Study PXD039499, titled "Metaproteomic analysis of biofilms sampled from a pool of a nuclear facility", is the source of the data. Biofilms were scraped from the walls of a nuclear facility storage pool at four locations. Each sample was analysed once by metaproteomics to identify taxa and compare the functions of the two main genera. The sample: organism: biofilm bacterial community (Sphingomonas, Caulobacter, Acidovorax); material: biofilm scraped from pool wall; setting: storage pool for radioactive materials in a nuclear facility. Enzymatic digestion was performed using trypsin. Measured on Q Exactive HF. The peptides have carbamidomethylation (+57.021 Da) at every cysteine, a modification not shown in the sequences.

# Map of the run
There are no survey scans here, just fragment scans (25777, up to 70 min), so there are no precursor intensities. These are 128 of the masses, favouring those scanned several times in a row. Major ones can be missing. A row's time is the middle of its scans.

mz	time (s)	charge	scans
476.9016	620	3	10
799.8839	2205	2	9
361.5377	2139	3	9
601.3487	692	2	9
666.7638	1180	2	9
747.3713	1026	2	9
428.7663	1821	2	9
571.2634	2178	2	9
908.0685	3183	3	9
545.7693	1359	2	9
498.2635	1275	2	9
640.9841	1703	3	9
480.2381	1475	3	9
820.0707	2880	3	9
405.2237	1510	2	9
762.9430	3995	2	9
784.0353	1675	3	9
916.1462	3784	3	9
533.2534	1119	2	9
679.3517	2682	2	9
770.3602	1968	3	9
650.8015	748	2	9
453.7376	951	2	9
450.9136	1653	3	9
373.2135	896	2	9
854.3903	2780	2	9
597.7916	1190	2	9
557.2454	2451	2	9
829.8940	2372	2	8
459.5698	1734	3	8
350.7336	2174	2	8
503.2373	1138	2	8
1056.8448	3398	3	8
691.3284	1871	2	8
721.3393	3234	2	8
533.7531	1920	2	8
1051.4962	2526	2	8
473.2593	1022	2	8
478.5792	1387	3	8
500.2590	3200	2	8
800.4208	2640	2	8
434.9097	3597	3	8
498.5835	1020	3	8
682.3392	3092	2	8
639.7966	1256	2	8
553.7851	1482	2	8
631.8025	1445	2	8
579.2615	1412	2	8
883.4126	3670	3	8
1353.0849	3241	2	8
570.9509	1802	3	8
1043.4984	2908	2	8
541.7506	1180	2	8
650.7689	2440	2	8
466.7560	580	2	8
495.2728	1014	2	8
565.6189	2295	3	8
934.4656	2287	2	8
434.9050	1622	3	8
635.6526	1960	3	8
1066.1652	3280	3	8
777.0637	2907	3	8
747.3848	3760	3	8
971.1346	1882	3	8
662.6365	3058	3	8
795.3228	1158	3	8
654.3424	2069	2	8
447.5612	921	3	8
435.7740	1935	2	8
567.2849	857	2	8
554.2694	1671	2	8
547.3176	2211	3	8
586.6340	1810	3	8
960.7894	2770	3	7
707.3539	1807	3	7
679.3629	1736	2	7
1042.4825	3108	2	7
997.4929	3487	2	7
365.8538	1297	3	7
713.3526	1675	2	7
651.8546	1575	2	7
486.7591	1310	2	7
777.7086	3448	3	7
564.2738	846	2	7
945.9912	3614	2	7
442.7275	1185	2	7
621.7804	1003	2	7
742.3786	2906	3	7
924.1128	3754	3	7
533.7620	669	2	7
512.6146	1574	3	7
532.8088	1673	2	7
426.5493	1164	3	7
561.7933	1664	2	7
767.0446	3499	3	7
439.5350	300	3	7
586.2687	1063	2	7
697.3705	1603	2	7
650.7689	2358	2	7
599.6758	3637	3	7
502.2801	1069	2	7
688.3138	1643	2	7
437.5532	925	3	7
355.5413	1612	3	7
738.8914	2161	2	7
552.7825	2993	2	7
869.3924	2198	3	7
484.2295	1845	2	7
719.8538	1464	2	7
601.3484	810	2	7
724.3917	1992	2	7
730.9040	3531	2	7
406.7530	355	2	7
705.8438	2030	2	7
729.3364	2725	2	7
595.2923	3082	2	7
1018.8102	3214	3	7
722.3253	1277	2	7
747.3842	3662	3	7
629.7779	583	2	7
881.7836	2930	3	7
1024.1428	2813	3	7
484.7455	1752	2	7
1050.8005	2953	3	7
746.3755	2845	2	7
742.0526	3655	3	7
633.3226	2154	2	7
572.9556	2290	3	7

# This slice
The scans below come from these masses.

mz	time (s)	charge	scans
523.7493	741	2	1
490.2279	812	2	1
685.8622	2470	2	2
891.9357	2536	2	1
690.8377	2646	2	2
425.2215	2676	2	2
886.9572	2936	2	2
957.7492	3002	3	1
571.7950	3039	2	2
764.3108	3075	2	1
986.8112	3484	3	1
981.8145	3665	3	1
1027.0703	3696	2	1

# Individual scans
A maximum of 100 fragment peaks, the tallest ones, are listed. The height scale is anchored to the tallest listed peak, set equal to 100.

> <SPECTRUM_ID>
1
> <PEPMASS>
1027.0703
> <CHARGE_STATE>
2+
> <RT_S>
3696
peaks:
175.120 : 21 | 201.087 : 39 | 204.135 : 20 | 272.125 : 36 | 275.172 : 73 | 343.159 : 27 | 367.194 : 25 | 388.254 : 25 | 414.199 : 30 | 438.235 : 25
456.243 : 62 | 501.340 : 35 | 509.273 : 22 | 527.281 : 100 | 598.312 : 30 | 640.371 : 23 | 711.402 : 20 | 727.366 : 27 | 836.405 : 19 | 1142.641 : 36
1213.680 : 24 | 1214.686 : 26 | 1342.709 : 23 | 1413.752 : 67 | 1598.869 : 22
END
Labelled peaks:
| m/z | ion |
|---|---|
| 204.135 | y2 +GK |
| 275.172 | y3 +A |
| 388.254 | y4 +I |
| 501.340 | y5 +L |
| 1142.641 | y11 |
| 1213.680 | y12 +A |
| 1342.709 | y13 +E |
| 1413.752 | y14 +A |
| 201.087 | b2 +EA |
| 456.243 | b5 +IAA |
| 527.281 | b6 +A |
| 640.371 | b7 +I |
| 711.402 | b8 +A |
| 367.194 | b4-H2O |
| 438.235 | b5-H2O |
| 509.273 | b6-H2O |
| 272.125 | int AEA |
| 1214.686 | y12 iso1 |
Call: EAIAAAIAEAGEQDIVLIAGK, probability 90%

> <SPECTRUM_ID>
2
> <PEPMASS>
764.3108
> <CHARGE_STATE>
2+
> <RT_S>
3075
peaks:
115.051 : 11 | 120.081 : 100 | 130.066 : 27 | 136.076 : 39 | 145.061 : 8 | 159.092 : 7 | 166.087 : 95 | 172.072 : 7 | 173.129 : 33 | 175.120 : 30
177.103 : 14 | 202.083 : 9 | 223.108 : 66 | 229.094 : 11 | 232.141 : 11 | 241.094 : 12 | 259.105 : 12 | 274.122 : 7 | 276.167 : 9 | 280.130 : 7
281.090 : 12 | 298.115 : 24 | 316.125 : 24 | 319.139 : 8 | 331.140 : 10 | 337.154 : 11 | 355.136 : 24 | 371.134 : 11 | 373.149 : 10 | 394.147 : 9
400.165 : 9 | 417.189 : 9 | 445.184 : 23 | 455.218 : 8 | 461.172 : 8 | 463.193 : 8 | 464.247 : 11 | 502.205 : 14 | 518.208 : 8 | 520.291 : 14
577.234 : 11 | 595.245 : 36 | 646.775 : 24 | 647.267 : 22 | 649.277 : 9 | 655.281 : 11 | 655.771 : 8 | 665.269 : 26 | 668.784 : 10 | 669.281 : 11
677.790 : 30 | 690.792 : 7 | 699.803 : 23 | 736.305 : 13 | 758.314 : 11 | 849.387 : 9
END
Labelled peaks: none
Call: no peptide assigned

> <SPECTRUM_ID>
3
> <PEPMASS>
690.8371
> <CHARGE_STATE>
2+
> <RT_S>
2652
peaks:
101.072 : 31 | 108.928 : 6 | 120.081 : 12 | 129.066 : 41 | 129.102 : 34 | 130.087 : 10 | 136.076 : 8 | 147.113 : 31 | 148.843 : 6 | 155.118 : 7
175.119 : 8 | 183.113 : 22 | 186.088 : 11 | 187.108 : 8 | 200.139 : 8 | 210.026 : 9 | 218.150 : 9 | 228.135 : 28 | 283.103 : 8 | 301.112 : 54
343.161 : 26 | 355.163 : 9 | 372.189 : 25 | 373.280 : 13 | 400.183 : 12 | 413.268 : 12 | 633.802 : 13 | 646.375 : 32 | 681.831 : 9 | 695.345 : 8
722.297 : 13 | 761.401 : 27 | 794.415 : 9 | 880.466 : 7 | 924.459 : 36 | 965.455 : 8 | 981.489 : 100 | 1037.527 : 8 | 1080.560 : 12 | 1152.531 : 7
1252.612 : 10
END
Labelled peaks:
| m/z | ion |
|---|---|
| 147.113 | y1 +K |
| 373.280 | y3 +LL |
| 646.375 | y6 +TGD |
| 761.401 | y7 +D |
| 924.459 | y8 +Y |
| 981.489 | y9 +G |
| 1080.560 | y10 +V |
| 1252.612 | y12 +GD |
| 129.066 | b2 +GA |
| 186.088 | b3 +G |
| 301.112 | b4 +D |
| 400.183 | b5 +V |
| 129.102 | y1-H2O |
| 130.087 | y1-NH3 |
| 283.103 | b4-H2O |
| 101.072 | a2 |
| 372.189 | a5 |
| 681.831 | p-H2O²⁺ |
| 343.161 | int AGDV |
| 136.076 | imm. Y |
Call: GAGDVGYDTGDLLK, probability 99%

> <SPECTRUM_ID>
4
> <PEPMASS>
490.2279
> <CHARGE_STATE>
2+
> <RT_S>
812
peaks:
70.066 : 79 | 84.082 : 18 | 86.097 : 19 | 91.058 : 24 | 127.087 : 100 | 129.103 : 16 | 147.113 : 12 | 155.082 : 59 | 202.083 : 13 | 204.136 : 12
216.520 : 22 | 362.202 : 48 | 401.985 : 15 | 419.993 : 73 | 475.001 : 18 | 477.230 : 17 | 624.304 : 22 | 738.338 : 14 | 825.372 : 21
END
Labelled peaks:
| m/z | ion |
|---|---|
| 147.113 | y1 +K |
| 204.136 | y2 +G |
| 362.202 | y4 +GT |
| 477.230 | y5 +D |
| 624.304 | y6 +F |
| 738.338 | y7 +N |
| 825.372 | y8 +S |
| 155.082 | b2 +GP |
| 129.103 | y1-H2O |
| 127.087 | a2 |
| 202.083 | int SN |
| 70.066 | imm. P |
| 84.082 | imm. K-NH3 |
Call: GPSNFDGTGK, probability 99%

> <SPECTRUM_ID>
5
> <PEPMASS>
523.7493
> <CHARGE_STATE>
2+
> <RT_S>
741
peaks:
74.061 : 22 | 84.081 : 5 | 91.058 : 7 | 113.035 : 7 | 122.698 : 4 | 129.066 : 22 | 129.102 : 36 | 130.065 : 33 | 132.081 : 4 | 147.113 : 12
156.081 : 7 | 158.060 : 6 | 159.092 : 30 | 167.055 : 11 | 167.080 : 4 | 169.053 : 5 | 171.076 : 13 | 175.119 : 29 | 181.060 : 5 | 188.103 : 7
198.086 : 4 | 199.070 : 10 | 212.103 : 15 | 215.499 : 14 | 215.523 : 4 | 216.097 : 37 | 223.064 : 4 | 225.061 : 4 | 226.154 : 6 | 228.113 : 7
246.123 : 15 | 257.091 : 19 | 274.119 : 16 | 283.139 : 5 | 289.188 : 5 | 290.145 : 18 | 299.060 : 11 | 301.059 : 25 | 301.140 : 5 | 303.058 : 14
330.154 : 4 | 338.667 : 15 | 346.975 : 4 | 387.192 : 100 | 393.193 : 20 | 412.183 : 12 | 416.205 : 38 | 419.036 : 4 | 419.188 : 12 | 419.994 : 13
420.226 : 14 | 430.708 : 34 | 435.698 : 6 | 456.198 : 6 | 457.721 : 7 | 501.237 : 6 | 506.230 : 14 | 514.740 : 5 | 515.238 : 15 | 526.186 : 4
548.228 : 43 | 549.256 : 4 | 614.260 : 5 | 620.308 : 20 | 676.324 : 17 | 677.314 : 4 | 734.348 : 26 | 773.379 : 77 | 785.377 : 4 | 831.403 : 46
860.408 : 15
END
Labelled peaks:
| m/z | ion |
|---|---|
| 175.119 | y1 +R |
| 290.145 | y2 +D |
| 419.188 | y3 +E |
| 548.228 | y4 +E |
| 676.324 | y5 +K |
| 338.667 | y5²⁺ |
| 773.379 | y6 +P |
| 387.192 | y6²⁺ |
| 860.408 | y7 +S |
| 430.708 | y7²⁺ |
| 274.119 | b2 +WS |
| 330.154 | y5-NH3²⁺ |
| 246.123 | a2 |
| 514.740 | p-H2O²⁺ |
| 515.238 | p-NH3²⁺ |
| 226.154 | int PK |
| 84.081 | imm. K-NH3 |
| 159.092 | imm. W |
Call: WSPKEEDR, probability 99%

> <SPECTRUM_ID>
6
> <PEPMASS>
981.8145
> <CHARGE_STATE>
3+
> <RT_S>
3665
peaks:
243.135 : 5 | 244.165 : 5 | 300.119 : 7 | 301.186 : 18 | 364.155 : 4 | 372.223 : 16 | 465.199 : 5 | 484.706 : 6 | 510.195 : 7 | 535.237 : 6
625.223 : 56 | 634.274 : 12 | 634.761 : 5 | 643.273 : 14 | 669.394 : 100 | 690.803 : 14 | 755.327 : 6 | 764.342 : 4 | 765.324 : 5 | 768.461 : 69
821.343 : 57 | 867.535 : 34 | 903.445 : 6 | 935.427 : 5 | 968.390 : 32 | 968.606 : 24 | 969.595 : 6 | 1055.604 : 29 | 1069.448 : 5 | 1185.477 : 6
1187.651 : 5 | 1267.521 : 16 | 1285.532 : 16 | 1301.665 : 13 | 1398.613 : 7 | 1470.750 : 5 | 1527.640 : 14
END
Labelled peaks:
| m/z | ion |
|---|---|
| 244.165 | y2 +PK |
| 301.186 | y3 +G |
| 372.223 | y4 +A |
| 669.394 | y7 +PSL |
| 768.461 | y8 +V |
| 867.535 | y9 +V |
| 1055.604 | y11 +ST |
| 1301.665 | y13 +DM |
| 510.195 | b5 |
| 625.223 | b6 +D |
| 821.343 | b8 +PV |
| 484.706 | b9²⁺ +F |
| 1069.448 | b10 +T |
| 535.237 | b10²⁺ |
| 1285.532 | b12 +DT |
| 643.273 | b12²⁺ |
| 1398.613 | b13 +L |
| 1527.640 | b14 +E |
| 764.342 | b14²⁺ |
| 1267.521 | b12-H2O |
| 634.274 | b12-H2O²⁺ |
| 690.803 | b13-H2O²⁺ |
| 755.327 | b14-H2O²⁺ |
| 243.135 | int LE |
| 465.199 | int FTDT |
Call: HDDAADPVFTDTLELDMSTVVPSLAGPK picked at isotope +2, probability 99%

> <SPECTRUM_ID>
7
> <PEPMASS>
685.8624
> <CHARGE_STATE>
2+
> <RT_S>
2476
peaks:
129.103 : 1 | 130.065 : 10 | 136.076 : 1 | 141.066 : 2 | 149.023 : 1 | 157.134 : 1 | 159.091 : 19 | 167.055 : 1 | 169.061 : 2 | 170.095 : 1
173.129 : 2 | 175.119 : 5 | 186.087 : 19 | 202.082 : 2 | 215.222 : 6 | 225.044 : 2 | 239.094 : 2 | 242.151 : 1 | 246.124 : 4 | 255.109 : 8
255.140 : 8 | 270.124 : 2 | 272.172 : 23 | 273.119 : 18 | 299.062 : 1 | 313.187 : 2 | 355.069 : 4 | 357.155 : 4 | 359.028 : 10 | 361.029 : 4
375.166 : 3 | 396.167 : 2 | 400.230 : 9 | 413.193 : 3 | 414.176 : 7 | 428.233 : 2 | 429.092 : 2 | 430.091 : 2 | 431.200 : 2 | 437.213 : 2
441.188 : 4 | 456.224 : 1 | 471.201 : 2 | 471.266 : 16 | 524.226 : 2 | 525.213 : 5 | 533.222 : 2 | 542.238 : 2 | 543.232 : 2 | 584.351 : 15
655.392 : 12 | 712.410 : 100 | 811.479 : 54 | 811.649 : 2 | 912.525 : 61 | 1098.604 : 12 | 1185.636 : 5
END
Labelled peaks:
| m/z | ion |
|---|---|
| 175.119 | y1 +R |
| 272.172 | y2 +P |
| 400.230 | y3 +Q |
| 471.266 | y4 +A |
| 584.351 | y5 +I |
| 655.392 | y6 +A |
| 712.410 | y7 +G |
| 811.479 | y8 +V |
| 912.525 | y9 +T |
| 1098.604 | y10 +W |
| 1185.636 | y11 +S |
| 186.087 | b2 +AN |
| 273.119 | b3 +S |
| 169.061 | b2-NH3 |
| 255.109 | b3-H2O |
| 441.188 | b4-H2O |
| 542.238 | b5-H2O |
| 202.082 | int NS |
| 242.151 | int GAI |
| 313.187 | int IAQ |
| 357.155 | int SWT-H2O |
| 375.166 | int SWT |
| 159.091 | imm. W |
Call: ANSWTVGAIAQPR, probability 99%

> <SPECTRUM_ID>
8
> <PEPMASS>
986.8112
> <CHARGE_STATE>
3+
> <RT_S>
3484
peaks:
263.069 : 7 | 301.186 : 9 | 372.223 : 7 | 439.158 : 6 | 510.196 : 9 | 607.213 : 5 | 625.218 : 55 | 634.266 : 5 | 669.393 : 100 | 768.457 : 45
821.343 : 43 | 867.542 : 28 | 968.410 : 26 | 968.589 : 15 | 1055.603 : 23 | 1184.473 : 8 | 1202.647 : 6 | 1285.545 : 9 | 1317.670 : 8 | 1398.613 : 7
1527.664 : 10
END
Labelled peaks:
| m/z | ion |
|---|---|
| 301.186 | y3 +GPK |
| 372.223 | y4 +A |
| 669.393 | y7 +PSL |
| 768.457 | y8 +V |
| 867.542 | y9 +V |
| 968.589 | y10 +T |
| 1055.603 | y11 +S |
| 1202.647 | y12 +M(+15.99) |
| 1317.670 | y13 +D |
| 439.158 | b4 |
| 510.196 | b5 +A |
| 625.218 | b6 +D |
| 821.343 | b8 +PV |
| 968.410 | b9 +F |
| 1184.473 | b11 +TD |
| 1285.545 | b12 +T |
| 1398.613 | b13 +L |
| 1527.664 | b14 +E |
| 607.213 | b6-H2O |
| 634.266 | b12-H2O²⁺ |
| 263.069 | int DM(+15.99) |
Call: HDDAADPVFTDTLELDM(+15.99)STVVPSLAGPK picked at isotope +1, probability 99%

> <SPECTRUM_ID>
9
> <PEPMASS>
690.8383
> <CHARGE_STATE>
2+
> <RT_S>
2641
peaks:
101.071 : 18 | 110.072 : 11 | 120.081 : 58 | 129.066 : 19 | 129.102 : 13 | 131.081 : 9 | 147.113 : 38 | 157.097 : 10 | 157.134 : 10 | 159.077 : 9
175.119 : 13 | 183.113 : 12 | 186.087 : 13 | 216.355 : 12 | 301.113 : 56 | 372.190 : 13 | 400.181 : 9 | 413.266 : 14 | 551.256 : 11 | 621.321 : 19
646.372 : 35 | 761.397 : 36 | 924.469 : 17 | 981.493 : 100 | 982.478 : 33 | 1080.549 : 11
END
Same precursor as scan 3 and at about the same time. Recurring here: scan 3's b4, b5, y1, y6, y7, y8, y9 and y10.
Labelled peaks:
| m/z | ion |
|---|---|
| 147.113 | y1 +K |
| 646.372 | y6 |
| 761.397 | y7 +D |
| 924.469 | y8 +Y |
| 981.493 | y9 +G |
| 1080.549 | y10 +V |
| 129.066 | b2 +GA |
| 186.087 | b3 +G |
| 301.113 | b4 +D |
| 400.181 | b5 +V |
| 129.102 | y1-H2O |
| 101.071 | a2 |
| 131.081 | int TG-CO |
| 157.097 | int VG |
| 159.077 | int TG |
Call: GAGDVGYDTGDLLK, probability 99%

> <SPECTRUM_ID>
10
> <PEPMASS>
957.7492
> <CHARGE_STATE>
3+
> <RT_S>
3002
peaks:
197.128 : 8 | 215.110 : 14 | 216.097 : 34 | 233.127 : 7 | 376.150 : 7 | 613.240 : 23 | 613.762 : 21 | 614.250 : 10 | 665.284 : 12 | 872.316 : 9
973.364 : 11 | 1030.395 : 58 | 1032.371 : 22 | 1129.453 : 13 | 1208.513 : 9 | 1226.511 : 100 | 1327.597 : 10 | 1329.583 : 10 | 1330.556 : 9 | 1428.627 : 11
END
Labelled peaks:
| m/z | ion |
|---|---|
| 613.240 | y4 |
| 872.316 | y7 +SGD |
| 973.364 | y8 +T |
| 1030.395 | y9 +G |
| 1129.453 | y10 +V |
| 1226.511 | y11 +P |
| 613.762 | y11²⁺ |
| 1327.597 | y23²⁺ |
| 216.097 | b2 +SQ |
| 1208.513 | y11-H2O |
| 197.128 | int VP |
| 376.150 | int PYD |
Call: SQPYDAYDKVDFDVPVGTSGDCYDR picked at isotope +2, probability 90%

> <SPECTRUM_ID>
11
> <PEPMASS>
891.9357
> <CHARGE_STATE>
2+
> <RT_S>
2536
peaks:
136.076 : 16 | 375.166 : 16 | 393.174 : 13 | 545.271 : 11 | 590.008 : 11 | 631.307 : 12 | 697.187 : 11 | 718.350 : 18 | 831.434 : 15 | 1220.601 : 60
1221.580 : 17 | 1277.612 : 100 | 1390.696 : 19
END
Labelled peaks:
| m/z | ion |
|---|---|
| 631.307 | y7 |
| 718.350 | y8 +S |
| 831.434 | y9 +L |
| 1220.601 | y12 +PYE |
| 1277.612 | y13 +G |
| 1390.696 | y14 +L |
| 393.174 | b4 |
| 375.166 | b4-H2O |
| 545.271 | b6-H2O |
| 1221.580 | b12-H2O |
| 136.076 | imm. Y |
Call: YAGTLGPYELSSGGGTPR, probability 90%

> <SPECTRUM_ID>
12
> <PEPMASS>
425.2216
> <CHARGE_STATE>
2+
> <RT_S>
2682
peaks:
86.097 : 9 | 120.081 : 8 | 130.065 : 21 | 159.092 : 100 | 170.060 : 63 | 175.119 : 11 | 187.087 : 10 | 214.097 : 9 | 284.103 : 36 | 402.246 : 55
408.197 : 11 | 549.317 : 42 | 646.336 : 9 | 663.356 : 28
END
Labelled peaks:
| m/z | ion |
|---|---|
| 175.119 | y1 +R |
| 402.246 | y4 +GGL |
| 549.317 | y5 +F |
| 663.356 | y6 +N |
| 646.336 | y6-NH3 |
| 284.103 | b2-NH3 |
| 86.097 | imm. L/I |
| 120.081 | imm. F |
| 159.092 | imm. W |
Call: WNFGGLR, probability 99%

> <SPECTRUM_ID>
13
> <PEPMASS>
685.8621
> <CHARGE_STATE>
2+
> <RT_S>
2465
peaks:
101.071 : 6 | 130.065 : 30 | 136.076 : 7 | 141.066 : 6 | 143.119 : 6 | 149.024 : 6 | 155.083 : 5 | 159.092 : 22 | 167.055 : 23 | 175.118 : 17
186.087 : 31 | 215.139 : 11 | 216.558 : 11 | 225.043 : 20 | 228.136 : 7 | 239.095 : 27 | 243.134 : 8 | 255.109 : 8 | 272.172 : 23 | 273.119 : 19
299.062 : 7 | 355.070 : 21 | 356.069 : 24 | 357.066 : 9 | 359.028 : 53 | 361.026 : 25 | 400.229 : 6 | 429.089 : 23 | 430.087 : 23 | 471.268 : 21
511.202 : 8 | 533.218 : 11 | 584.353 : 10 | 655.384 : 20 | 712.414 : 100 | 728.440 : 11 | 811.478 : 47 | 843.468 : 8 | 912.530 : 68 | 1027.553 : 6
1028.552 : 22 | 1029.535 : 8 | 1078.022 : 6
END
The same precursor as scan 7 and at about the same time. Recurring here: that scan's y2, y3, y4, y5, y6, y7, y8 and y9.
Labelled peaks:
| m/z | ion |
|---|---|
| 175.118 | y1 +R |
| 272.172 | y2 +P |
| 400.229 | y3 +Q |
| 471.268 | y4 +A |
| 584.353 | y5 +I |
| 655.384 | y6 +A |
| 712.414 | y7 +G |
| 811.478 | y8 +V |
| 912.530 | y9 +T |
| 186.087 | b2 +AN |
| 273.119 | b3 +S |
| 255.109 | b3-H2O |
| 228.136 | int VGA |
| 101.071 | imm. Q |
| 159.092 | imm. W |
Call: ANSWTVGAIAQPR, probability 99%

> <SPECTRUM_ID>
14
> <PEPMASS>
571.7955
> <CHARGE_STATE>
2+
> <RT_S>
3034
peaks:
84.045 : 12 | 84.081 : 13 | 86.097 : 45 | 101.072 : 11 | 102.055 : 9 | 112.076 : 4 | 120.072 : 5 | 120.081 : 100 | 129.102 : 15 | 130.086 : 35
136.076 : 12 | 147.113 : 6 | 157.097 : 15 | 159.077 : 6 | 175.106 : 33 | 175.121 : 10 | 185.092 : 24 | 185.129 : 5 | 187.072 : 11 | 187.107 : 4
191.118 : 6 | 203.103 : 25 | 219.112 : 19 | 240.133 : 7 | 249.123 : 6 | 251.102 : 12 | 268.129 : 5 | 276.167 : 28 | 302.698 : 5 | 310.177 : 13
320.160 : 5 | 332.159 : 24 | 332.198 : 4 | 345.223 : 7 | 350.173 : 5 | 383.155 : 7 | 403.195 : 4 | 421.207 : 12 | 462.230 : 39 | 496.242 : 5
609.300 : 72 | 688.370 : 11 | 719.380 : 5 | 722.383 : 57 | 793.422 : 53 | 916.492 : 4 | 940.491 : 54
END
Labelled peaks:
| m/z | ion |
|---|---|
| 175.121 | y1 +R |
| 276.167 | y2 +T |
| 462.230 | y4 +GE |
| 609.300 | y5 +F |
| 722.383 | y6 +L |
| 793.422 | y7 +A |
| 940.491 | y8 +F |
| 203.103 | b2 +TT |
| 350.173 | b3 +F |
| 421.207 | b4 +A |
| 185.092 | b2-H2O |
| 332.159 | b3-H2O |
| 403.195 | b4-H2O |
| 175.106 | a2 |
| 159.077 | int GE-CO |
| 185.129 | int AL |
| 187.072 | int GE |
| 191.118 | int FA-CO |
| 219.112 | int FA |
| 249.123 | int TF |
| 320.160 | int TFA |
| 332.198 | int FAL |
| 84.045 | imm. E-H2O |
| 86.097 | imm. L/I |
| 102.055 | imm. E |
| 120.081 | imm. F |
Call: TTFALFGETR, probability 99%

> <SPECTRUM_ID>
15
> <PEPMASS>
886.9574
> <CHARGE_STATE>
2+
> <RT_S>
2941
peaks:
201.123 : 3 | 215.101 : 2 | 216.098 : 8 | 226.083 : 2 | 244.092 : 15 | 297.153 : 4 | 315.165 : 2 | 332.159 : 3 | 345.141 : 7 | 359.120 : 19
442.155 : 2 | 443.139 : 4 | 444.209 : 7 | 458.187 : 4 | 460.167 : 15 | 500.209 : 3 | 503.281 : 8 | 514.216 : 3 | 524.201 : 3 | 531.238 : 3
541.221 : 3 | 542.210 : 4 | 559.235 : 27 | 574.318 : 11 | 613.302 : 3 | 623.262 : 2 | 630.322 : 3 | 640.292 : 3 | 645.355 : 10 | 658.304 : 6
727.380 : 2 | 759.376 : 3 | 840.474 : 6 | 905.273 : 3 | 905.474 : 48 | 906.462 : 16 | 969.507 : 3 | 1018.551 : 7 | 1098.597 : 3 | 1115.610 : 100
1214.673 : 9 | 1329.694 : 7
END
Labelled peaks:
| m/z | ion |
|---|---|
| 503.281 | y4 |
| 574.318 | y5 +A |
| 645.355 | y6 +A |
| 905.474 | y8 +PY |
| 1018.551 | y9 +L |
| 1115.610 | y10 +P |
| 1214.673 | y11 +V |
| 1329.694 | y12 +D |
| 201.123 | b2 +VT |
| 315.165 | b3 +N |
| 444.209 | b4 +E |
| 559.235 | b5 +D |
| 658.304 | b6 +V |
| 297.153 | b3-H2O |
| 541.221 | b5-H2O |
| 542.210 | b5-NH3 |
| 640.292 | b6-H2O |
| 531.238 | a5 |
| 215.101 | int DV |
| 216.098 | int TN |
| 226.083 | int NE-H2O |
| 244.092 | int NE |
| 332.159 | int PYA |
| 345.141 | int TNE |
| 359.120 | int NED |
| 458.187 | int NEDV |
| 460.167 | int TNED |
| 630.322 | int PYAANL |
Call: VTNEDVPLPYAANLEK, probability 99%

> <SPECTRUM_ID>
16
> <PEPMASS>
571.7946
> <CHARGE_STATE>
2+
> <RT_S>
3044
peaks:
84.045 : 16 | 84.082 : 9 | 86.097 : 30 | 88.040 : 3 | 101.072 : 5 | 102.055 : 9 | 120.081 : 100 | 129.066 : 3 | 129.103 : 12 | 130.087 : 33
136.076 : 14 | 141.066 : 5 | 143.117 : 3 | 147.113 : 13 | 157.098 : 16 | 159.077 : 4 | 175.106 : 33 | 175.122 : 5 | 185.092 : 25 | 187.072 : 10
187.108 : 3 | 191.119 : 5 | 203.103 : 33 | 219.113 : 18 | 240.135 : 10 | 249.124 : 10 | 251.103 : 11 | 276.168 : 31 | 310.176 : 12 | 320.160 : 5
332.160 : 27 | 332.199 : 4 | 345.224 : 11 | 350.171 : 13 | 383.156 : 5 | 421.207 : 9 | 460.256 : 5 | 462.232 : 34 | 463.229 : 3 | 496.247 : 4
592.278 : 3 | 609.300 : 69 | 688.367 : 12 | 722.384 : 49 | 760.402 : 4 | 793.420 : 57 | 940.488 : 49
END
Same precursor as scan 14 and at about the same time. Recurring here: scan 14's b4, y1, y2, y4, y5, y6, y7 and y8.
Labelled peaks:
| m/z | ion |
|---|---|
| 175.122 | y1 +R |
| 276.168 | y2 +T |
| 462.232 | y4 +GE |
| 609.300 | y5 +F |
| 722.384 | y6 +L |
| 793.420 | y7 +A |
| 940.488 | y8 +F |
| 203.103 | b2 +TT |
| 350.171 | b3 +F |
| 421.207 | b4 +A |
| 592.278 | y5-NH3 |
| 185.092 | b2-H2O |
| 332.160 | b3-H2O |
| 175.106 | a2 |
| 159.077 | int GE-CO |
| 187.072 | int GE |
| 191.119 | int FA-CO |
| 219.113 | int FA |
| 249.124 | int TF |
| 320.160 | int TFA |
| 332.199 | int FAL |
| 84.045 | imm. E-H2O |
| 86.097 | imm. L/I |
| 102.055 | imm. E |
| 120.081 | imm. F |
Call: TTFALFGETR, probability 99%

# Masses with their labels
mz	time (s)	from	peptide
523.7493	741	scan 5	WSPKEEDR
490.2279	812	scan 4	GPSNFDGTGK
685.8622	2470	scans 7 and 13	ANSWTVGAIAQPR
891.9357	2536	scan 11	YAGTLGPYELSSGGGTPR
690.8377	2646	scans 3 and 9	GAGDVGYDTGDLLK
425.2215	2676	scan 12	WNFGGLR
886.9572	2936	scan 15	VTNEDVPLPYAANLEK
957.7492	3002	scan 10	SQPYDAYDKVDFDVPVGTSGDCYDR picked at isotope +2
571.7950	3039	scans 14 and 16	TTFALFGETR
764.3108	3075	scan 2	unassigned
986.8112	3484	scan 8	HDDAADPVFTDTLELDM(+15.99)STVVPSLAGPK picked at isotope +1
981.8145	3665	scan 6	HDDAADPVFTDTLELDMSTVVPSLAGPK picked at isotope +2
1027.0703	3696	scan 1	EAIAAAIAEAGEQDIVLIAGK